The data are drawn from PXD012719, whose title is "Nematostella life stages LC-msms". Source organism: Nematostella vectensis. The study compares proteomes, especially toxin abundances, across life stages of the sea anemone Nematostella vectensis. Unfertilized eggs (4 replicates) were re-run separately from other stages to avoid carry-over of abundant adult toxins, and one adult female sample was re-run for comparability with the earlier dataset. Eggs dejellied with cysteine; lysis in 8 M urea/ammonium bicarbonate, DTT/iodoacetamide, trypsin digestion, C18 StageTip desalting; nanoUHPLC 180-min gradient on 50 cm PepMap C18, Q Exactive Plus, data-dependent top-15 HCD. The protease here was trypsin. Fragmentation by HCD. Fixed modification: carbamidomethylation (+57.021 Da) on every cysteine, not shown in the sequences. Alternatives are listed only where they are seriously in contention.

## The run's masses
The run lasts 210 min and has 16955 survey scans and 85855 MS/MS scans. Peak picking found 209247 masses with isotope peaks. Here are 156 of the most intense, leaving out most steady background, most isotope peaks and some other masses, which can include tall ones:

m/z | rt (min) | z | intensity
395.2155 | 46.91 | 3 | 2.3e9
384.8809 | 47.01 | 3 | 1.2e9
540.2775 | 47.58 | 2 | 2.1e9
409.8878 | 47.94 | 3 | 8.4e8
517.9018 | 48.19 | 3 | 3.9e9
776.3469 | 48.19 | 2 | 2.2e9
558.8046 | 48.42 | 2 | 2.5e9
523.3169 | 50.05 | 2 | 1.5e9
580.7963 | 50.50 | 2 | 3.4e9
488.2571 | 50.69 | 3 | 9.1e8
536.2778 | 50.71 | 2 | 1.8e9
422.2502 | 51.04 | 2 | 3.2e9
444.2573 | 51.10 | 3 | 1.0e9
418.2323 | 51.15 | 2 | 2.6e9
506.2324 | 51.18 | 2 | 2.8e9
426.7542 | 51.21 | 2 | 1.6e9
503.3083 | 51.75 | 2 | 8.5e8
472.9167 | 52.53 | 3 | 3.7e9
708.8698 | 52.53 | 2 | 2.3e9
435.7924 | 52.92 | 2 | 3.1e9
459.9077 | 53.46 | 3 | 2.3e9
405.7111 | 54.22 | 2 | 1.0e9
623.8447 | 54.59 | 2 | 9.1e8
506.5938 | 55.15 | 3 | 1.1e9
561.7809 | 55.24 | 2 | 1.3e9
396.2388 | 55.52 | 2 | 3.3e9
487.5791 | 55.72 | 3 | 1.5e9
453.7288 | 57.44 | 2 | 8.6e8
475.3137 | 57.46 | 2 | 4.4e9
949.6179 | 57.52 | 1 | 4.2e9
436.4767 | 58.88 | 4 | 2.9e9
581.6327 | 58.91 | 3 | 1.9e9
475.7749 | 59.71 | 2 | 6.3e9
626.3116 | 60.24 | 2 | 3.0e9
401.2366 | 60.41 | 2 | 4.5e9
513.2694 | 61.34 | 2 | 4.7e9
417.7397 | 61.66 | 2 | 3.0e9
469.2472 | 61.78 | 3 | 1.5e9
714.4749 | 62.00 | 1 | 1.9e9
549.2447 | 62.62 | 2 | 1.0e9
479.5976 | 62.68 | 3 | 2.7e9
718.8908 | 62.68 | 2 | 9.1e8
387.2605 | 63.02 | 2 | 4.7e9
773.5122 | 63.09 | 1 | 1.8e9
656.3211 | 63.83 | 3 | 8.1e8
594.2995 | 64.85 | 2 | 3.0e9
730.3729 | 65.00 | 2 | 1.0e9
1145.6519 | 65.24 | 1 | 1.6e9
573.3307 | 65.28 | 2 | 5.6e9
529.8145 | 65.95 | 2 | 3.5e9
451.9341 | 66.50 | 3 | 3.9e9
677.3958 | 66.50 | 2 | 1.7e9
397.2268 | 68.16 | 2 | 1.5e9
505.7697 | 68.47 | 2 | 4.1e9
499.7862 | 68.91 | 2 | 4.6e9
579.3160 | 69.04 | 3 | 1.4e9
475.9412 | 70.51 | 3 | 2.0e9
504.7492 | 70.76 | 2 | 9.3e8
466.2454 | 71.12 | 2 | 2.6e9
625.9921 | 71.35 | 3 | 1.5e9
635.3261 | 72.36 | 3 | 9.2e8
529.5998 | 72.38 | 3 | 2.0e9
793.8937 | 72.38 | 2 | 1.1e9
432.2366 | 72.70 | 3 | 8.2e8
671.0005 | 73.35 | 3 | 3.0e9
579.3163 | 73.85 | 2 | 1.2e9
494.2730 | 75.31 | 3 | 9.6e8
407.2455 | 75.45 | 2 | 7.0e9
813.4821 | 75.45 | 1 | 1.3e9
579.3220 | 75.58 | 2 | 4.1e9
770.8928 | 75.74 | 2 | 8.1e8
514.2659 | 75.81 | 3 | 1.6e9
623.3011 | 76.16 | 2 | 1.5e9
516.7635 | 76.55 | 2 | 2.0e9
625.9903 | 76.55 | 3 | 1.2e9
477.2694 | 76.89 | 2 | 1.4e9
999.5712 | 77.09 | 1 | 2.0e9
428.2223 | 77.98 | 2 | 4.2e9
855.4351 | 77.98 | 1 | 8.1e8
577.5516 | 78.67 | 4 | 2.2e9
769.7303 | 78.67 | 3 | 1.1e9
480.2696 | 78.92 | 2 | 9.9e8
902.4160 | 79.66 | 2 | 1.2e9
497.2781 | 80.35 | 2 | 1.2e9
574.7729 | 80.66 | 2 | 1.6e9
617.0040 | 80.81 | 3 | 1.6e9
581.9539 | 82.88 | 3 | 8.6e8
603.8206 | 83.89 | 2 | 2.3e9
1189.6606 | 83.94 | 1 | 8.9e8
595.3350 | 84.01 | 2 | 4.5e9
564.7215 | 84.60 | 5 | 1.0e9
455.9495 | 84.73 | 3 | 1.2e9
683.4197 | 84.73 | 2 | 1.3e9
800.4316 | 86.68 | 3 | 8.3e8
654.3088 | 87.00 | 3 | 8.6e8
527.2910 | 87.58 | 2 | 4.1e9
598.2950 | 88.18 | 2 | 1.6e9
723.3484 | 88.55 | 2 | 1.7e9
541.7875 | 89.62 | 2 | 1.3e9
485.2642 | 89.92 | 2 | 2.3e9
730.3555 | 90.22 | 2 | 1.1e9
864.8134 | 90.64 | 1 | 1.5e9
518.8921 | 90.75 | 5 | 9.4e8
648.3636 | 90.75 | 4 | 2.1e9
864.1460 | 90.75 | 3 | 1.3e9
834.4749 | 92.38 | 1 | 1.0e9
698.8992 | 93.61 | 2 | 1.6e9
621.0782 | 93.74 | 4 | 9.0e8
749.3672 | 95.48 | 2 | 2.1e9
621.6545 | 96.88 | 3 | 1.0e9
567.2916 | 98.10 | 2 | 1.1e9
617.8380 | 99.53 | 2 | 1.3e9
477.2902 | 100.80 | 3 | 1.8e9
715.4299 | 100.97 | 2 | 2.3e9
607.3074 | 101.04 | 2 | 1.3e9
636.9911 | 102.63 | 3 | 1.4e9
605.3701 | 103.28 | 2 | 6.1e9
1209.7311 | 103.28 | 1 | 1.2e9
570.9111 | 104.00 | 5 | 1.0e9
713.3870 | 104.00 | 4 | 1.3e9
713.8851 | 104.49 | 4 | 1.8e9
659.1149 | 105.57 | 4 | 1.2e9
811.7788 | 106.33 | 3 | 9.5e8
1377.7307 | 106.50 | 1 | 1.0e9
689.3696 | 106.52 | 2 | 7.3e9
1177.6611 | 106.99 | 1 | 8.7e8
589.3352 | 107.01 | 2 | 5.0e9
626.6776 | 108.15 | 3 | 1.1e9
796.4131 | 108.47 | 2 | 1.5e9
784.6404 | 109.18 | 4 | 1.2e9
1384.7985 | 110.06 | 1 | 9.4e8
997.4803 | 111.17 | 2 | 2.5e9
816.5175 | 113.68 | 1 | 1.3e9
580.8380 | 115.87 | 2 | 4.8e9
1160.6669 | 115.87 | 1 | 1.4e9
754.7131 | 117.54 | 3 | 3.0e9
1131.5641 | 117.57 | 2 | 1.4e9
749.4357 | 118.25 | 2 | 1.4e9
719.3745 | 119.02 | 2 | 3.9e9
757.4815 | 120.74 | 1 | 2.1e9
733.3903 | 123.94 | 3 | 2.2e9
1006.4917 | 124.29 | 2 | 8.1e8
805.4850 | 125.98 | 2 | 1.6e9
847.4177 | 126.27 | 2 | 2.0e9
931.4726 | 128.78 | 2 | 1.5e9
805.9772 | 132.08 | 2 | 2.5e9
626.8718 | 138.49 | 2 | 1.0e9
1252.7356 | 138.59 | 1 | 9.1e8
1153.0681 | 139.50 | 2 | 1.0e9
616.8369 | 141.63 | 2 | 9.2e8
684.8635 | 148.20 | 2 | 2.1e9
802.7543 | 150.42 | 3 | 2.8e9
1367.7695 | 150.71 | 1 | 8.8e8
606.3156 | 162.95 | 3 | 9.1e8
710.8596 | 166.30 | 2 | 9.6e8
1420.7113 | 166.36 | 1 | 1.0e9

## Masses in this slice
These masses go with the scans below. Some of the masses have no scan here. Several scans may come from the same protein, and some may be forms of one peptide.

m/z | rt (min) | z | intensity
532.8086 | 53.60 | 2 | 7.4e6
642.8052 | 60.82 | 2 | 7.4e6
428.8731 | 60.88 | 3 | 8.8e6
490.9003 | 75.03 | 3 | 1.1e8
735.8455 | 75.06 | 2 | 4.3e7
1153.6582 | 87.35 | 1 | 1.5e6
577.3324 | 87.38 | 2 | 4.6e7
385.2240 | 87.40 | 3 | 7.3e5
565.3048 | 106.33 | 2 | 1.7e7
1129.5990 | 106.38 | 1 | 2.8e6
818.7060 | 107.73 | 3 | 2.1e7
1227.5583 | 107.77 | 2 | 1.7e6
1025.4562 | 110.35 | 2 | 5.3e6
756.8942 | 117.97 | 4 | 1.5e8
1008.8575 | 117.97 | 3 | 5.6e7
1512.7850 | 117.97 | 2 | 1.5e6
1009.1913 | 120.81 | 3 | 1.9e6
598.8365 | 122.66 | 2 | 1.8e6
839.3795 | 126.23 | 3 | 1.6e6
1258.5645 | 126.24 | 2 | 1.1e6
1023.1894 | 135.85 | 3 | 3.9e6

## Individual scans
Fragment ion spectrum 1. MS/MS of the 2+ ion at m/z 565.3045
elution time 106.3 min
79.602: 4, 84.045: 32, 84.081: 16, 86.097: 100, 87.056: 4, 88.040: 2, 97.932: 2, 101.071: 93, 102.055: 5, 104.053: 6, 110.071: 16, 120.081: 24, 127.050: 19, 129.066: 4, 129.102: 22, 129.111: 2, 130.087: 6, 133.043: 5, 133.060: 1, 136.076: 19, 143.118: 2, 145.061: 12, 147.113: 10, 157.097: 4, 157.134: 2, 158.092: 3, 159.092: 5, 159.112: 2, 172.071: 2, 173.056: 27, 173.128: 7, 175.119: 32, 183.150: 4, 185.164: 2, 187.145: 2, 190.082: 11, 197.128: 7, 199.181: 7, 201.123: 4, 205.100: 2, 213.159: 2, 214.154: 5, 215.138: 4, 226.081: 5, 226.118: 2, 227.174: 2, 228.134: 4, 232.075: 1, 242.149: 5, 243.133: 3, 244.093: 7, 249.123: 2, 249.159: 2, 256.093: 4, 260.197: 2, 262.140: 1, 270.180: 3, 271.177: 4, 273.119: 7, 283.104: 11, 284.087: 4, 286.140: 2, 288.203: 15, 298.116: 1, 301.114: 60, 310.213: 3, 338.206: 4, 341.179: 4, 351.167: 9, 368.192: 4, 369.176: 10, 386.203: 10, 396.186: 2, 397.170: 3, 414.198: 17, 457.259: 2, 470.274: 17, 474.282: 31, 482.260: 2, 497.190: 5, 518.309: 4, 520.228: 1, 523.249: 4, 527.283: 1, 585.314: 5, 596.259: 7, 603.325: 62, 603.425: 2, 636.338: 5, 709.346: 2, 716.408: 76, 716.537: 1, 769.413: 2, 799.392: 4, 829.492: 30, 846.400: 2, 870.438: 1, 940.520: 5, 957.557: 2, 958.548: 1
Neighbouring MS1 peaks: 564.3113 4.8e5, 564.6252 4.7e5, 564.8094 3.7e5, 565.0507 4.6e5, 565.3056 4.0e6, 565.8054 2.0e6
Candidate: GDQLIEWLR (99%)
Protein: Uncharacterized protein (NEMVEDRAFT_v1g243529, A7S8B2)
Annotation: 175.119: y1; 288.203: y2; 474.282: y3; 603.325: y4; 716.408: y5; 829.492: y6; 957.557: y7; 173.056: b2; 301.114: b3; 414.198: b4; 527.283: b5; 158.092: y1-NH3; 271.177: y2-NH3; 457.259: y3-NH3; 585.314: y4-H2O; 940.520: y7-NH3; 470.274: y7-H2O^2; 283.104: b3-H2O; 284.087: b3-NH3; 396.186: b4-H2O; 397.170: b4-NH3; 145.061: a2; 273.119: a3; 386.203: a4; 199.181: internal LI-CO; 214.154: internal QL-CO; 215.138: internal IE-CO; 227.174: internal LI; 242.149: internal QL; 243.133: internal IE; 244.093: internal DQ; 84.045: immonium E-H2O; 86.097: immonium L/I; 88.040: immonium D; 101.071: immonium Q; 102.055: immonium E; 159.092: immonium W

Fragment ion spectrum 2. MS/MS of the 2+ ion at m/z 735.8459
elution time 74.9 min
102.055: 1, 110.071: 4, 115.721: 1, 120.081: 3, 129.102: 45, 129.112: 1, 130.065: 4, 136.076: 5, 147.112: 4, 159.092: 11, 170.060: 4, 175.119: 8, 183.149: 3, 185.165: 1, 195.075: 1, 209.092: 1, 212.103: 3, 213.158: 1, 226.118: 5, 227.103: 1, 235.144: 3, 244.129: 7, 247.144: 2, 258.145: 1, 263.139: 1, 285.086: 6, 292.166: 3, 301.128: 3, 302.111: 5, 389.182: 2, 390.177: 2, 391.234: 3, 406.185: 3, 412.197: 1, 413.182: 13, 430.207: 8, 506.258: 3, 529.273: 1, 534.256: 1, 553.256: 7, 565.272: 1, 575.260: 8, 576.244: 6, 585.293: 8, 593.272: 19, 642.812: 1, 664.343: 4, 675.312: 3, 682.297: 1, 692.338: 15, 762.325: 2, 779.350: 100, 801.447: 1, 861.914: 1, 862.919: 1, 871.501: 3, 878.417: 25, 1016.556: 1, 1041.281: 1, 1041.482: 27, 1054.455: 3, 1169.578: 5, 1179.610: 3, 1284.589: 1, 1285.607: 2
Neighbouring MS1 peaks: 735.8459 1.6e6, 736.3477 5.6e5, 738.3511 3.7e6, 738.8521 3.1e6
Candidate: WDKYVPEFACR (99%)
Protein: Uncharacterized protein (NEMVEDRAFT_v1g243529, A7S8B2)
Annotation: 175.119: y1; 406.185: y3; 553.256: y4; 682.297: y5; 779.350: y6; 390.177: y6^2; 878.417: y7; 1041.482: y8; 1169.578: y9; 585.293: y9^2; 1284.589: y10; 642.812: y10^2; 302.111: b2; 430.207: b3; 593.272: b4; 692.338: b5; 762.325: y6-NH3; 412.197: b3-H2O; 413.182: b3-NH3; 575.260: b4-H2O; 576.244: b4-NH3; 675.312: b5-NH3; 664.343: a5; 209.092: internal PE-H2O; 227.103: internal PE; 235.144: internal YV-CO; 244.129: internal DK; 263.139: internal YV; 292.166: internal KY; 391.234: internal KYV; 506.258: internal DKYV; 102.055: immonium E; 120.081: immonium F; 129.112: immonium R; 136.076: immonium Y; 159.092: immonium W

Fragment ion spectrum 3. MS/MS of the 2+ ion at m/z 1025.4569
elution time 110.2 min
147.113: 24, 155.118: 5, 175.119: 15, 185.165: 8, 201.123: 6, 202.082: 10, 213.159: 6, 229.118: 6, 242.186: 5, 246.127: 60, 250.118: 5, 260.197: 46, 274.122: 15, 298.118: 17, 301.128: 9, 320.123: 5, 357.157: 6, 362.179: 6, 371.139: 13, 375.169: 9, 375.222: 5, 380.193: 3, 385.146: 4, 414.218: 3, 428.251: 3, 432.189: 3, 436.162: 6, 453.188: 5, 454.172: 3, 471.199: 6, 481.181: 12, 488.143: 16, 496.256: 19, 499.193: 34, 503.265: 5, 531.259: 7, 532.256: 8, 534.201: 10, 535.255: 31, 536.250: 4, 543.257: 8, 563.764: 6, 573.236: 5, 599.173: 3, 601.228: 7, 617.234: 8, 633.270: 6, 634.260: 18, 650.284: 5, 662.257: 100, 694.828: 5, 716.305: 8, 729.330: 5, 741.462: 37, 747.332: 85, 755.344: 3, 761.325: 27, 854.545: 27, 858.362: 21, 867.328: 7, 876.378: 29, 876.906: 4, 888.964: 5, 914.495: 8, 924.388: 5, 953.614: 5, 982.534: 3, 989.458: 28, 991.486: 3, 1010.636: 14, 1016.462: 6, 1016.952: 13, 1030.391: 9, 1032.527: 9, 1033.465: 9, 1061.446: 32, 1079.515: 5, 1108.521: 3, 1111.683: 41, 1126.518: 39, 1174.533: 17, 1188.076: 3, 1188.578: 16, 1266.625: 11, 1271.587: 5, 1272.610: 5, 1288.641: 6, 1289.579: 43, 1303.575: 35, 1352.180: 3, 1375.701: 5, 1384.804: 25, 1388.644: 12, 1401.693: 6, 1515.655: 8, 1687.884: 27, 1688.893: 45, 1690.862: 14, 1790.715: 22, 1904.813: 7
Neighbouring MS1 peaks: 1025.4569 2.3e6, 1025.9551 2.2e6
Candidate: [-17.0265]-QWSNYVYHIEPDCDLK (99%)
Protein: Uncharacterized protein (NEMVEDRAFT_v1g243529, A7S8B2)
Annotation: 147.113: y1; 260.197: y2; 375.222: y3; 535.255: y4; 650.284: y5; 747.332: y6; 876.378: y7; 989.458: y8; 1126.518: y9; 563.764: y9^2; 1289.579: y10; 1388.644: y11; 694.828: y11^2; 876.906: y14^2; 298.118: b2; 385.146: b3; 499.193: b4; 662.257: b5; 761.325: b6; 924.388: b7; 1061.446: b8; 1174.533: b9; 1303.575: b10; 1515.655: b12; 1790.715: b14; 242.186: y2-H2O; 729.330: y6-H2O; 858.362: y7-H2O; 481.181: b4-H2O; 357.157: a3; 471.199: a4; 634.260: a5; 201.123: internal DL-CO; 202.082: internal SN; 229.118: internal DL; 301.128: internal YH; 362.179: internal HIE-H2O; 380.193: internal HIE; 488.143: internal PDCD; 543.257: internal YHIE; 601.228: internal PDCDL

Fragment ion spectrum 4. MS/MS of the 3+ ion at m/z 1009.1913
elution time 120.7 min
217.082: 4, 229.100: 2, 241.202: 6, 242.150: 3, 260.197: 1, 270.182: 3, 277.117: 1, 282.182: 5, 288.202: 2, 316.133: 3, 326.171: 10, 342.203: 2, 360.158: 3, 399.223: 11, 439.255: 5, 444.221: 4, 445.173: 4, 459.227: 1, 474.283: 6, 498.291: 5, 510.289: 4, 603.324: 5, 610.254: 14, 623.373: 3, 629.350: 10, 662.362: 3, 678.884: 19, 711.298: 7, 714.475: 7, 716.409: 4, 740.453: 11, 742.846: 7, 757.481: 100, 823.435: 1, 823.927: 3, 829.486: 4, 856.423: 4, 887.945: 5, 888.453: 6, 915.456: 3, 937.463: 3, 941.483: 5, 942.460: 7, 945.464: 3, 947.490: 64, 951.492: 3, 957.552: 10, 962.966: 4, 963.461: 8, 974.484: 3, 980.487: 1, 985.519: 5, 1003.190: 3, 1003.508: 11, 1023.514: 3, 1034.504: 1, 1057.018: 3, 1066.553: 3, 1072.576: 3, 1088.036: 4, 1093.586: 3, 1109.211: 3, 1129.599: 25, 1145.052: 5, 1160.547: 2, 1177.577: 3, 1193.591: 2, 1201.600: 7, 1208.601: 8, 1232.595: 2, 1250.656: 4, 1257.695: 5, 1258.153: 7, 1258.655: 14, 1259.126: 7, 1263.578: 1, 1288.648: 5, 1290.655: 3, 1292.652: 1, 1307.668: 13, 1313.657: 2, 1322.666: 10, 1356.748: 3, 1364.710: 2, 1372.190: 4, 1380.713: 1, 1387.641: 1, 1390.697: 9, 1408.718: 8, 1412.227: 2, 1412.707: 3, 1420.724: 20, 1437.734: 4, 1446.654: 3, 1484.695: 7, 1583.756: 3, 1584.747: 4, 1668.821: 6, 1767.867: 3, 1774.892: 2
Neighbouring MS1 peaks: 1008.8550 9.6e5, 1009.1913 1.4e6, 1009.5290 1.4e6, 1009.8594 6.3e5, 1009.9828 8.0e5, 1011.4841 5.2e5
Candidate: ALPVEILNERDESSDVKGDQLIEWLR selected as M+1 (99%)
Protein: Uncharacterized protein (NEMVEDRAFT_v1g243529, A7S8B2)
Annotation: 288.202: y2; 474.283: y3; 603.324: y4; 716.409: y5; 829.486: y6; 957.552: y7; 1072.576: y8; 1129.599: y9; 1257.695: y10; 629.350: y10^2; 1356.748: y11; 678.884: y11^2; 823.435: y14^2; 1774.892: y15; 887.945: y15^2; 945.464: y16^2; 1023.514: y17^2; 1088.036: y18^2; 1145.052: y19^2; 1201.600: y20^2; 1258.153: y21^2; 1322.666: y22^2; 1372.190: y23^2; 1420.724: y24^2; 947.490: y24^3; 282.182: b3; 510.289: b5; 623.373: b6; 1250.656: b11; 1668.821: b15; 1767.867: b16; 1034.504: b19^2; 1313.657: y22-H2O^2; 1412.227: y24-NH3^2; 1003.190: parent-NH3^3; 326.171: internal PVE; 342.203: internal VEI; 439.255: internal LPVE; 888.453: y15^2 M+1; 1258.655: y21^2 M+1

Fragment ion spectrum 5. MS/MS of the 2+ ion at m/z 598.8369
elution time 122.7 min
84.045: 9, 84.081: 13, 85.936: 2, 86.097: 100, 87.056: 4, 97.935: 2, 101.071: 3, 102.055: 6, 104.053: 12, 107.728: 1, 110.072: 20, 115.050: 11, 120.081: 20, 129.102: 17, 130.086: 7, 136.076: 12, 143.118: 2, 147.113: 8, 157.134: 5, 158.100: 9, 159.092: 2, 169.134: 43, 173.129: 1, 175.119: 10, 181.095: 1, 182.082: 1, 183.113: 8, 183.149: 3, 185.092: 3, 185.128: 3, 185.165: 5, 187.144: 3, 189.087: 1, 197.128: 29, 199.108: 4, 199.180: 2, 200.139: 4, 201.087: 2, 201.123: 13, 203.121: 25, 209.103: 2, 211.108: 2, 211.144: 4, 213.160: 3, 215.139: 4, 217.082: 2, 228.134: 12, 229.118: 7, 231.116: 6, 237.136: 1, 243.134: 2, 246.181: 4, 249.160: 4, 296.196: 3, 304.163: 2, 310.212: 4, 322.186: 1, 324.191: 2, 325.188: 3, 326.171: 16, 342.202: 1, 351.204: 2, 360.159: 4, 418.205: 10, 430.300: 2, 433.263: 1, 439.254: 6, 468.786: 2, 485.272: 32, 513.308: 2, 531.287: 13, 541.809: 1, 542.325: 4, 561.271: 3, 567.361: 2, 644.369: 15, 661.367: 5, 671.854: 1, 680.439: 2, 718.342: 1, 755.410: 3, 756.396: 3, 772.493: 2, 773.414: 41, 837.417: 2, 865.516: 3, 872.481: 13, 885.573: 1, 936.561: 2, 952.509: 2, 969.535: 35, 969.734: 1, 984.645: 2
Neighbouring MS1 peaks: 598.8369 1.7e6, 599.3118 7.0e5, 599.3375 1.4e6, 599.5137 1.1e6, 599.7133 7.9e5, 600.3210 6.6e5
Candidate: [+43.0058]-ALPVEILNER (85%)
Protein: Uncharacterized protein (NEMVEDRAFT_v1g243529, A7S8B2)
Annotation: 175.119: y1; 304.163: y2; 418.205: y3; 531.287: y4; 644.369: y5; 773.414: y6; 872.481: y7; 969.535: y8; 485.272: y8^2; 541.809: y9^2; 115.050: b1; 228.134: b2; 325.188: b3; 755.410: y6-H2O; 756.396: y6-NH3; 952.509: y8-NH3; 87.056: a1; 200.139: a2; 169.134: internal PV-CO; 183.149: internal LP-CO; 197.128: internal PV; 201.123: internal VE-CO; 211.108: internal VE-H2O; 211.144: internal LP; 215.139: internal EI-CO; 229.118: internal VE; 243.134: internal EI; 310.212: internal LPV; 324.191: internal VEI-H2O; 326.171: internal PVE; 342.202: internal VEI; 439.254: internal LPVE; 84.045: immonium E-H2O; 86.097: immonium L/I; 102.055: immonium E

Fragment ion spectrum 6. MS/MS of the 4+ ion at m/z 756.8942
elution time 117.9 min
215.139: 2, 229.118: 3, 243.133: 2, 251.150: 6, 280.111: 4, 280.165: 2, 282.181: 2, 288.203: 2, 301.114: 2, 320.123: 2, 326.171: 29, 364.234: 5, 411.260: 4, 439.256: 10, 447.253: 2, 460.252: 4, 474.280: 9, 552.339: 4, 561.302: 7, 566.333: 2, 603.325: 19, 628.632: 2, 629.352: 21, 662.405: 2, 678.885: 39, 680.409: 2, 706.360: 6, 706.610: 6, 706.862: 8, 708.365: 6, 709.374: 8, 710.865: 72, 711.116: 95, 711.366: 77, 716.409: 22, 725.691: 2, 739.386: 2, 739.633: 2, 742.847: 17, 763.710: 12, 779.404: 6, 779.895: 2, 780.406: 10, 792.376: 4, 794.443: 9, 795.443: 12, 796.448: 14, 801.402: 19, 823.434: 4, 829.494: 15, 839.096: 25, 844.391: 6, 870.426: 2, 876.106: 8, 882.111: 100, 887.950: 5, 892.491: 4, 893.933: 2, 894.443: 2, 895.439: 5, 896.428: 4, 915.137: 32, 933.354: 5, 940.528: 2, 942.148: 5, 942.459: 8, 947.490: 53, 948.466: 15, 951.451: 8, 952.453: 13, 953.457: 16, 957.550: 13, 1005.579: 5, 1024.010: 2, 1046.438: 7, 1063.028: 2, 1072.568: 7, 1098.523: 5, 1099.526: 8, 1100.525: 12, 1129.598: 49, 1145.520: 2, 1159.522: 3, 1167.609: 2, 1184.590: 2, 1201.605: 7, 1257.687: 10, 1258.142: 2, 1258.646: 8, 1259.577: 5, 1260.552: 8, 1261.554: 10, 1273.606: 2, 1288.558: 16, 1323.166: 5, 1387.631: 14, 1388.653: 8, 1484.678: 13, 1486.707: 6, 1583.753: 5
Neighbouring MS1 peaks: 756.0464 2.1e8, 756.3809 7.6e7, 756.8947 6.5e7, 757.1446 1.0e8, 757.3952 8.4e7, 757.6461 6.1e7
Relative to scan 1, the neutral mass is about 1894.95 Da heavier. Shared peaks include scan 1's y2, y3, y4, y5, y6 and y7.
Candidate: ALPVEILNERDESSDVKGDQLIEWLR (99%)
Protein: Uncharacterized protein (NEMVEDRAFT_v1g243529, A7S8B2)
Annotation: 288.203: y2; 474.280: y3; 603.325: y4; 716.409: y5; 829.494: y6; 957.550: y7; 1072.568: y8; 1129.598: y9; 1257.687: y10; 629.352: y10^2; 678.885: y11^2; 823.434: y14^2; 887.950: y15^2; 725.691: y18^3; 763.710: y19^3; 1201.605: y20^2; 801.402: y20^3; 1258.142: y21^2; 839.096: y21^3; 882.111: y22^3; 915.137: y23^3; 947.490: y24^3; 710.865: y24^4; 282.181: b3; 940.528: y7-NH3; 215.139: internal EI-CO; 229.118: internal VE; 243.133: internal EI; 301.114: internal GDQ; 326.171: internal PVE; 439.256: internal LPVE; 552.339: internal PVEIL; 711.116: y24^4 M+1; 711.366: y24^4 M+2

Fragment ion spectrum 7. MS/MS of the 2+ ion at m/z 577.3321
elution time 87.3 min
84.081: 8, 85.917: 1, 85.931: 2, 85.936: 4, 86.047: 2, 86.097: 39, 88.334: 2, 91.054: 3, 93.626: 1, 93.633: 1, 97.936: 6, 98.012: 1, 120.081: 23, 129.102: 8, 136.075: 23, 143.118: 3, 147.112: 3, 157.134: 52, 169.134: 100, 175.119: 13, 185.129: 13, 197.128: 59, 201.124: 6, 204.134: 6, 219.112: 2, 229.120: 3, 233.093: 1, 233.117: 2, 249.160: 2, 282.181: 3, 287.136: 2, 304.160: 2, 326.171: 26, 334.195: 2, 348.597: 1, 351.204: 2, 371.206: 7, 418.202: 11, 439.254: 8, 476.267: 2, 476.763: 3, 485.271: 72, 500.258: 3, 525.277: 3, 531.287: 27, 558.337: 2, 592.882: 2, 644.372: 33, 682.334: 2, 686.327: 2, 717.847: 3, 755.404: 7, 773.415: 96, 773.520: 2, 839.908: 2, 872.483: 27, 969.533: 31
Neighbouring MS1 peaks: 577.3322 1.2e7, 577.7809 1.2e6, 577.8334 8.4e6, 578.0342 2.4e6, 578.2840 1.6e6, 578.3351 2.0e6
Against scan 5, this peptide measures about 43.01 Da lighter. The peaks in common include that scan's y2, y3, y4, y5, y6, y7, y8 and y8^2. Moved by the same mass: scan 5's b2 to 185.129, b3 to 282.181.
Candidate: ALPVEILNER (99%)
Protein: Uncharacterized protein (NEMVEDRAFT_v1g243529, A7S8B2)
Annotation: 175.119: y1; 304.160: y2; 418.202: y3; 531.287: y4; 644.372: y5; 773.415: y6; 872.483: y7; 969.533: y8; 485.271: y8^2; 185.129: b2; 282.181: b3; 287.136: y2-NH3; 755.404: y6-H2O; 476.267: y8-H2O^2; 476.763: y8-NH3^2; 157.134: a2; 169.134: internal PV-CO; 197.128: internal PV; 201.124: internal VE-CO; 229.120: internal VE; 326.171: internal PVE; 439.254: internal LPVE; 86.097: immonium L/I

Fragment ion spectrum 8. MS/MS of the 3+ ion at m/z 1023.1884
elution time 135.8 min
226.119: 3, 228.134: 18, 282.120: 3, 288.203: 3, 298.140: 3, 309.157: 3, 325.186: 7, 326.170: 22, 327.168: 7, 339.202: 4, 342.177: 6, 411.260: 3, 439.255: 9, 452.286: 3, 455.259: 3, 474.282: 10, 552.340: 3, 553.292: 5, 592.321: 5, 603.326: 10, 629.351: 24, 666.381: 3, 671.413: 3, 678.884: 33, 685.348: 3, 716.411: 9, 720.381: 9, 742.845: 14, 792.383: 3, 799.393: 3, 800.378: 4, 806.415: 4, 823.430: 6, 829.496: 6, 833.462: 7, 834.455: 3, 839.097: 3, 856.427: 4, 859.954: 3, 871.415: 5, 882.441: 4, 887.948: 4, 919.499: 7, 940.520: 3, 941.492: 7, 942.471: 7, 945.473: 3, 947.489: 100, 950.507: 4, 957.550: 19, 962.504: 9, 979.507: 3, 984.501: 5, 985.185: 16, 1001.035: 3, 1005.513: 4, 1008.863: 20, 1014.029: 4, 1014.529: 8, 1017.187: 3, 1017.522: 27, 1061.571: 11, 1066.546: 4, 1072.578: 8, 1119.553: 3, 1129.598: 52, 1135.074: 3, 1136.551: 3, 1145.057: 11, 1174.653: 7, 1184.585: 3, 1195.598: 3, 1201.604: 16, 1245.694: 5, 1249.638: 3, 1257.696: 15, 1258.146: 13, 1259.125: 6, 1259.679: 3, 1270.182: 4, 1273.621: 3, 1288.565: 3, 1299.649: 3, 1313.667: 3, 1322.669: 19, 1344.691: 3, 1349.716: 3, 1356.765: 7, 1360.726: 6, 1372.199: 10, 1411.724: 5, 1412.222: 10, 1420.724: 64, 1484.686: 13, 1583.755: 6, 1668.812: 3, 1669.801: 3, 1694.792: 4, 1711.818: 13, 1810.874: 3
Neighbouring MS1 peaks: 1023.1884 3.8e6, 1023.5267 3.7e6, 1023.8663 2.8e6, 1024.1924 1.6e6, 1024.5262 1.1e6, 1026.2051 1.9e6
Compared with scan 6, the neutral mass is about 43.00 Da heavier. Shared peaks include scan 6's y10, y10^2, y11^2, y14^2, y15^2, y20^2, y21^2 and y24^3.
Candidate: [+43.0058]-ALPVEILNERDESSDVKGDQLIEWLR (85%)
Protein: Uncharacterized protein (NEMVEDRAFT_v1g243529, A7S8B2)
Annotation: 288.203: y2; 474.282: y3; 603.326: y4; 716.411: y5; 829.496: y6; 957.550: y7; 1072.578: y8; 1129.598: y9; 1257.696: y10; 629.351: y10^2; 1356.765: y11; 678.884: y11^2; 823.430: y14^2; 887.948: y15^2; 945.473: y16^2; 1145.057: y19^2; 1201.604: y20^2; 1258.146: y21^2; 1322.669: y22^2; 1372.199: y23^2; 1420.724: y24^2; 947.489: y24^3; 985.185: y25^3; 228.134: b2; 325.186: b3; 553.292: b5; 666.381: b6; 1711.818: b15; 1810.874: b16; 940.520: y7-NH3; 1136.551: y19-NH3^2; 1249.638: y21-NH3^2; 1313.667: y22-H2O^2; 1411.724: y24-H2O^2; 1412.222: y24-NH3^2; 1694.792: b15-NH3; 1017.187: parent-H2O^3; 1017.522: parent-NH3^3; 326.170: internal PVE; 439.255: internal LPVE; 552.340: internal PVEIL

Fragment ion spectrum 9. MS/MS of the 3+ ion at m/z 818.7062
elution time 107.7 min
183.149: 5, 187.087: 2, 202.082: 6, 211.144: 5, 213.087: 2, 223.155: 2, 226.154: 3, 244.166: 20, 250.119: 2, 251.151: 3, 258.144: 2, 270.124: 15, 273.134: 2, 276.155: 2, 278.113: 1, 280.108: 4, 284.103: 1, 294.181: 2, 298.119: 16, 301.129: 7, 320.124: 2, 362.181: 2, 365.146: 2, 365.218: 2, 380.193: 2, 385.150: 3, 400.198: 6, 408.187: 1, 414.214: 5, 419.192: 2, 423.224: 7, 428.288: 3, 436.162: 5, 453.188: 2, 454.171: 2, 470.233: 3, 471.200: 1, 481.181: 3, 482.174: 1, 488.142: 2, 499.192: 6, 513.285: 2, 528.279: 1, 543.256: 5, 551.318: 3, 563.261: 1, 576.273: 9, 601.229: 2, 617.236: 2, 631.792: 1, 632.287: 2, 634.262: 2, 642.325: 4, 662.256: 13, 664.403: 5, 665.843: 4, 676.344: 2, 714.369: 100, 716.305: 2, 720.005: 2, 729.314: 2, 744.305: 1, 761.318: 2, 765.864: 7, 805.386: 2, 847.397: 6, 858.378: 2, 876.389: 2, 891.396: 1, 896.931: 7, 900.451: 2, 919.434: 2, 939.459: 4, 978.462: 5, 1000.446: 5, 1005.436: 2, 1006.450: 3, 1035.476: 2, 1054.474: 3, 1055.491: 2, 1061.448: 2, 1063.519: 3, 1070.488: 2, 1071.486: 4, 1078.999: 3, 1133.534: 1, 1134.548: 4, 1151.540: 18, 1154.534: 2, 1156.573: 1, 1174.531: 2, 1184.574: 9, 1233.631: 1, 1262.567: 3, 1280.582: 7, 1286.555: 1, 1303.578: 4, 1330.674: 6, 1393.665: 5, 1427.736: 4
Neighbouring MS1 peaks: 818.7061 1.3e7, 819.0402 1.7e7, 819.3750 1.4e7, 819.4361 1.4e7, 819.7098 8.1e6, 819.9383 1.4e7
Against scan 3, the neutral mass is about 404.20 Da heavier. The peaks in common include that scan's b2, b3, b4, b5, b6, b8, b9 and b10. Shifted by that mass: scan 3's y1 to 551.318 (y4 here), y2 to 664.403 (y5 here), y4 to 939.459 (y7 here), y6 to 1151.540 (y9 here), y7 to 1280.582 (y10 here).
Candidate: [-17.0265]-QWSNYVYHIEPDCDLKFEK (99%)
Protein: Uncharacterized protein (NEMVEDRAFT_v1g243529, A7S8B2)
Annotation: 276.155: y2; 423.224: y3; 551.318: y4; 664.403: y5; 939.459: y7; 470.233: y7^2; 1151.540: y9; 576.273: y9^2; 1280.582: y10; 1393.665: y11; 765.864: y12^2; 847.397: y13^2; 896.931: y14^2; 978.462: y15^2; 1035.476: y16^2; 1078.999: y17^2; 298.119: b2; 385.150: b3; 499.192: b4; 662.256: b5; 761.318: b6; 1061.448: b8; 1174.531: b9; 1303.578: b10; 258.144: y2-H2O; 1133.534: y9-H2O; 1262.567: y10-H2O; 631.792: y10-H2O^2; 632.287: y10-NH3^2; 1070.488: y17-NH3^2; 280.108: b2-H2O; 481.181: b4-H2O; 1286.555: b10-NH3; 270.124: a2; 471.200: a4; 634.262: a5; 362.181: internal HIE-H2O; 365.146: internal SNY; 380.193: internal HIE; 400.198: internal VYH; 414.214: internal YHI; 488.142: internal PDCD; 513.285: internal VYHI; 543.256: internal YHIE; 563.261: internal YVYH; 601.229: internal PDCDL
Looks chimeric with: PLPPVAYGNWDALPK, charge 2, m/z 819.44; its peaks: 211.144: b2; 244.166: y2; 428.288: y4; 900.451: y8; 1063.519: y9; 1233.631: y11; 1330.674: y12; 1427.736: y13

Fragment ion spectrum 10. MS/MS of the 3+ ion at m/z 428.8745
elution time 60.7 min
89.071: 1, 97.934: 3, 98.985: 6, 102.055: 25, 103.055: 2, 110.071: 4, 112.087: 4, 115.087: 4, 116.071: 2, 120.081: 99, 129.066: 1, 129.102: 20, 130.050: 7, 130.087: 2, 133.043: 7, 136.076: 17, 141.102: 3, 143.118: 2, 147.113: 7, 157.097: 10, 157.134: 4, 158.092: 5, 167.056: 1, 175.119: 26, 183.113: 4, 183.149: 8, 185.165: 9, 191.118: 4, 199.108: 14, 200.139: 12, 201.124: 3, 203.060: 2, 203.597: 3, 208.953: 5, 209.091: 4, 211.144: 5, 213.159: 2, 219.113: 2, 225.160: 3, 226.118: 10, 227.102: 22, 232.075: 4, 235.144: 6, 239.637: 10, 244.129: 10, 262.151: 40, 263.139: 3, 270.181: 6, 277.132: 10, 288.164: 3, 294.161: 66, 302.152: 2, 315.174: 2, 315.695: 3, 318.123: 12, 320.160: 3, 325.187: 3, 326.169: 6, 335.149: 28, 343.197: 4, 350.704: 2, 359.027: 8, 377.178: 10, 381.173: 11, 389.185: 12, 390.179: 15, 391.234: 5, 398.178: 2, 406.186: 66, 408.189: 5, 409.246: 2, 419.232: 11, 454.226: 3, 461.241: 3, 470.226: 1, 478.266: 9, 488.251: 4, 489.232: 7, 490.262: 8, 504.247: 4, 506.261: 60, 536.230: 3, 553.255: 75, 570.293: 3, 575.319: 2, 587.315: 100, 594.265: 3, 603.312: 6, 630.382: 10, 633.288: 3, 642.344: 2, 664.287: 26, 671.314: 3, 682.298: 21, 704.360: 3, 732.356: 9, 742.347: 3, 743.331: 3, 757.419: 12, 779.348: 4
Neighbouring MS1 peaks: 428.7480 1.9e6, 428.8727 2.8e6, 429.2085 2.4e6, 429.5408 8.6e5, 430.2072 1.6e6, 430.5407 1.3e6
Relative to scan 2, this peptide measures about 186.08 Da lighter. Recurring here: scan 2's y1, y3, y4, y5, y6 and y6^2. Shifted by that mass: scan 2's b3 to 244.129 (b2 here), b5 to 506.261 (b4 here).
Candidate: DKYVPEFACR (98%)
Protein: Uncharacterized protein (NEMVEDRAFT_v1g243529, A7S8B2)
Annotation: 175.119: y1; 335.149: y2; 406.186: y3; 203.597: y3^2; 553.255: y4; 277.132: y4^2; 682.298: y5; 779.348: y6; 390.179: y6^2; 244.129: b2; 506.261: b4; 603.312: b5; 732.356: b6; 158.092: y1-NH3; 318.123: y2-NH3; 536.230: y4-NH3; 664.287: y5-H2O; 381.173: y6-H2O^2; 226.118: b2-H2O; 227.102: b2-NH3; 389.185: b3-H2O; 488.251: b4-H2O; 489.232: b4-NH3; 478.266: a4; 575.319: a5; 704.360: a6; 191.118: internal FA-CO; 219.113: internal FA; 232.075: internal AC; 235.144: internal YV-CO; 263.139: internal YV; 326.169: internal VPE; 391.234: internal KYV; 102.055: immonium E; 112.087: immonium R-NH3; 120.081: immonium F; 133.043: immonium C(cam); 136.076: immonium Y

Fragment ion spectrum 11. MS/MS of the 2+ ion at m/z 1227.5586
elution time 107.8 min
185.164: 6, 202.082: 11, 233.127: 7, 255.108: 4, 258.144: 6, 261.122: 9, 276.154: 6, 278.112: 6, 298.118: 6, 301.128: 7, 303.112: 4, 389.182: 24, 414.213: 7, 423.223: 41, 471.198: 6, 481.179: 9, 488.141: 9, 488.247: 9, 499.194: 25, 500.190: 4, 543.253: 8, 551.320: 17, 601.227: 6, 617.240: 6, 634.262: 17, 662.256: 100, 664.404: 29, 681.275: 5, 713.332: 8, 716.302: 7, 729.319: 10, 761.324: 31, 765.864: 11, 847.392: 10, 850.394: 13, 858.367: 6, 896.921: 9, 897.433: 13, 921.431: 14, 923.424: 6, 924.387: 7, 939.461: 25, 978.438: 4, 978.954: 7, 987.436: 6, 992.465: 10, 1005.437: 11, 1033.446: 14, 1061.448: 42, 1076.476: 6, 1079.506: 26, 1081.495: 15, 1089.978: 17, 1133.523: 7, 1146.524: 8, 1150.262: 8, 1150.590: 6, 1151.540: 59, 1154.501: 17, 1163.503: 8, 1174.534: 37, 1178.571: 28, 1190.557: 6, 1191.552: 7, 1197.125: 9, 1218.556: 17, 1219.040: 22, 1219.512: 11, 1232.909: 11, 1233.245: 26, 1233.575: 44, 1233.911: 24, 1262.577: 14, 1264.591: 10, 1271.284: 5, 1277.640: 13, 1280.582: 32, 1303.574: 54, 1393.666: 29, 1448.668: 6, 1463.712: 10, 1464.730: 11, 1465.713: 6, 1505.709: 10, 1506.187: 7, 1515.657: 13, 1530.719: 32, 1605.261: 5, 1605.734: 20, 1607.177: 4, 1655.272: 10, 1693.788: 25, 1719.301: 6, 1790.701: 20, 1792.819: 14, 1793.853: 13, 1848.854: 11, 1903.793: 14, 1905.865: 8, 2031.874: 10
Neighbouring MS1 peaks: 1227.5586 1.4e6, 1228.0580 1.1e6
Same neutral mass as scan 9, in a different charge state and at about the same time. Recurring here: scan 9's y5, y7, y9, y10, y11, y12^2, y13^2 and y14^2.
Candidate: [-17.0265]-QWSNYVYHIEPDCDLKFEK (99%)
Protein: Uncharacterized protein (NEMVEDRAFT_v1g243529, A7S8B2)
Annotation: 276.154: y2; 423.223: y3; 551.320: y4; 664.404: y5; 939.461: y7; 1151.540: y9; 1280.582: y10; 1393.666: y11; 1530.719: y12; 765.864: y12^2; 1693.788: y13; 847.392: y13^2; 896.921: y14^2; 298.118: b2; 499.194: b4; 662.256: b5; 761.324: b6; 924.387: b7; 1061.448: b8; 1174.534: b9; 1303.574: b10; 1515.657: b12; 1790.701: b14; 1903.793: b15; 2031.874: b16; 1089.978: b17^2; 1154.501: b18^2; 258.144: y2-H2O; 1133.523: y9-H2O; 1262.577: y10-H2O; 481.179: b4-H2O; 471.198: a4; 634.262: a5; 1033.446: a8; 1218.556: parent-H2O^2; 1219.040: parent-NH3^2; 202.082: internal SN; 278.112: internal NY; 301.128: internal YH; 414.213: internal YHI; 488.141: internal PDCD; 543.253: internal YHIE; 601.227: internal PDCDL; 729.319: internal PDCDLK

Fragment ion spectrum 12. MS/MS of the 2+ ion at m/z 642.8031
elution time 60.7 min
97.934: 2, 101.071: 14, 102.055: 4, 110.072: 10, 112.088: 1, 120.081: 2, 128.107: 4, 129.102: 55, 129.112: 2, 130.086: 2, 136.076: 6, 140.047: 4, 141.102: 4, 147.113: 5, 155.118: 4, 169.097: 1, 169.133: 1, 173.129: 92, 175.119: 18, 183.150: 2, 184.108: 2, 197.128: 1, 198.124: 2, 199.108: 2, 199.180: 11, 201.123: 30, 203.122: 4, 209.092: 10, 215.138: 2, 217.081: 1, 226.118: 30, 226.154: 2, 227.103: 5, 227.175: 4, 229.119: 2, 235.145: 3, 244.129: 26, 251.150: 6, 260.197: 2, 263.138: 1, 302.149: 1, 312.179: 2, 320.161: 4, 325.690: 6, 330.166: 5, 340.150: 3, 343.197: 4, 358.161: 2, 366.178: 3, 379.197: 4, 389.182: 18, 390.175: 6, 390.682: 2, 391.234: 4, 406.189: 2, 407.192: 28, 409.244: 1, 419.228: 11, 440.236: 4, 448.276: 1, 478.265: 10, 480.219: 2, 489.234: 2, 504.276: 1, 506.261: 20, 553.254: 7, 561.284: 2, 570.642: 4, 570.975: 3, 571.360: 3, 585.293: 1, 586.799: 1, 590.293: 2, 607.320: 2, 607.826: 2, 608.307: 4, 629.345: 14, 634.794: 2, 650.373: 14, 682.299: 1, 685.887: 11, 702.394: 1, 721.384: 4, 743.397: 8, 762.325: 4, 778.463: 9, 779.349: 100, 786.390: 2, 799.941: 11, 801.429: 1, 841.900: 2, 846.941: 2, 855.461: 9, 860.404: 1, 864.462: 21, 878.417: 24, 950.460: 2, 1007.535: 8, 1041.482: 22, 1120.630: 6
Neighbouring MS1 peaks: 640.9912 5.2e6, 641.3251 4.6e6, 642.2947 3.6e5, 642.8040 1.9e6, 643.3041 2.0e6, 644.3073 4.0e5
The same neutral mass as scan 10, in a different charge state and at about the same time. Shared peaks include scan 10's b2, b4, y1, y3, y4, y5, y6 and y6^2.
Candidate: DKYVPEFACR (99%)
Protein: Uncharacterized protein (NEMVEDRAFT_v1g243529, A7S8B2)
Annotation: 175.119: y1; 406.189: y3; 553.254: y4; 682.299: y5; 779.349: y6; 390.175: y6^2; 878.417: y7; 1041.482: y8; 585.293: y9^2; 244.129: b2; 407.192: b3; 506.261: b4; 950.460: b8; 762.325: y6-NH3; 860.404: y7-H2O; 226.118: b2-H2O; 227.103: b2-NH3; 389.182: b3-H2O; 489.234: b4-NH3; 379.197: a3; 478.265: a4; 391.234: internal KYV; 102.055: immonium E; 112.088: immonium R-NH3; 120.081: immonium F; 129.112: immonium R; 136.076: immonium Y

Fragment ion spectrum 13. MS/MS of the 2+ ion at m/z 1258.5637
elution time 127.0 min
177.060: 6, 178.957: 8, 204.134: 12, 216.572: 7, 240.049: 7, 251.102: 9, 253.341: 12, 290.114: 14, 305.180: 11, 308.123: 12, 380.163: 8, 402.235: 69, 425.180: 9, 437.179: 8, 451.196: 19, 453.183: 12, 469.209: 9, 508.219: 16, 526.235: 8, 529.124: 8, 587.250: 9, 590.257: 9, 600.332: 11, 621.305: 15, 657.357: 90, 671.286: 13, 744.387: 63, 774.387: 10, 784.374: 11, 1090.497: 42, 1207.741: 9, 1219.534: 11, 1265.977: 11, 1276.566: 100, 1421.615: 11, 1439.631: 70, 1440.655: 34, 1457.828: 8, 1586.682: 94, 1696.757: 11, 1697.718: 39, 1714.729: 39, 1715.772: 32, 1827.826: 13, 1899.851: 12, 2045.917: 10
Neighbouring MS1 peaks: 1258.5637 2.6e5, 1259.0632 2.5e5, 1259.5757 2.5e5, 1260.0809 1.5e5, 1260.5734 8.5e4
Candidate: GYSYFALQFYGECWSGPTPTGK (99%)
Protein: Uncharacterized protein (NEMVEDRAFT_v1g243529, A7S8B2)
Annotation: 204.134: y2; 305.180: y3; 402.235: y4; 600.332: y6; 657.357: y7; 744.387: y8; 1090.497: y10; 1219.534: y11; 1276.566: y12; 1439.631: y13; 1714.729: y15; 1827.826: y16; 2045.917: y18; 308.123: b3; 1586.682: b13; 1421.615: y13-H2O; 1696.757: y15-H2O; 1697.718: y15-NH3; 290.114: b3-H2O; 453.183: b4-H2O; 671.286: b6-H2O; 784.374: b7-H2O; 251.102: internal YS; 469.209: internal SYFA

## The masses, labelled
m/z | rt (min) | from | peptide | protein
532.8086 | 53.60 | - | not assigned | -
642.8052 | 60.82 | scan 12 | DKYVPEFACR | Uncharacterized protein (A7S8B2)
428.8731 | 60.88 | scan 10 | DKYVPEFACR | Uncharacterized protein (A7S8B2)
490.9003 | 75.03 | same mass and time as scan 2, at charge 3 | WDKYVPEFACR | Uncharacterized protein (A7S8B2)
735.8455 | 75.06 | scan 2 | WDKYVPEFACR | Uncharacterized protein (A7S8B2)
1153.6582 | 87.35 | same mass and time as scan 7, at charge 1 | ALPVEILNER | Uncharacterized protein (A7S8B2)
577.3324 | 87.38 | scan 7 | ALPVEILNER | Uncharacterized protein (A7S8B2)
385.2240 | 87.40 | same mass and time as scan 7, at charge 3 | ALPVEILNER | Uncharacterized protein (A7S8B2)
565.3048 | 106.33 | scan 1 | GDQLIEWLR | Uncharacterized protein (A7S8B2)
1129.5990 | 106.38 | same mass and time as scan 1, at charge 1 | GDQLIEWLR | Uncharacterized protein (A7S8B2)
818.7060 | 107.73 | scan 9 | [-17.0265]-QWSNYVYHIEPDCDLKFEK | Uncharacterized protein (A7S8B2)
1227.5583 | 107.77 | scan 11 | [-17.0265]-QWSNYVYHIEPDCDLKFEK | Uncharacterized protein (A7S8B2)
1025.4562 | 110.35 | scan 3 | [-17.0265]-QWSNYVYHIEPDCDLK | Uncharacterized protein (A7S8B2)
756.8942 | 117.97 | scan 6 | ALPVEILNERDESSDVKGDQLIEWLR | Uncharacterized protein (A7S8B2)
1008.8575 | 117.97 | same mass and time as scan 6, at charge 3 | ALPVEILNERDESSDVKGDQLIEWLR | Uncharacterized protein (A7S8B2)
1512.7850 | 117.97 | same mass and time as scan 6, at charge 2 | ALPVEILNERDESSDVKGDQLIEWLR | Uncharacterized protein (A7S8B2)
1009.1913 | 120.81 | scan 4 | ALPVEILNERDESSDVKGDQLIEWLR selected as M+1 | Uncharacterized protein (A7S8B2)
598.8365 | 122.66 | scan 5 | [+43.0058]-ALPVEILNER | Uncharacterized protein (A7S8B2)
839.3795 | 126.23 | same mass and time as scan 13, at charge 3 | GYSYFALQFYGECWSGPTPTGK | Uncharacterized protein (A7S8B2)
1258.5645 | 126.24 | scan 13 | GYSYFALQFYGECWSGPTPTGK | Uncharacterized protein (A7S8B2)
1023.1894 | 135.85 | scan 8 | [+43.0058]-ALPVEILNERDESSDVKGDQLIEWLR | Uncharacterized protein (A7S8B2)

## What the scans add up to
- Scans 1, 2, 3, 4, 5, 6, 7, 8, 9, 10, 11, 12 and 13: 8 peptides of Uncharacterized protein (NEMVEDRAFT_v1g243529, A7S8B2). These scans cover residues 85-121, 130-151 and 188-206 of its 361 residues.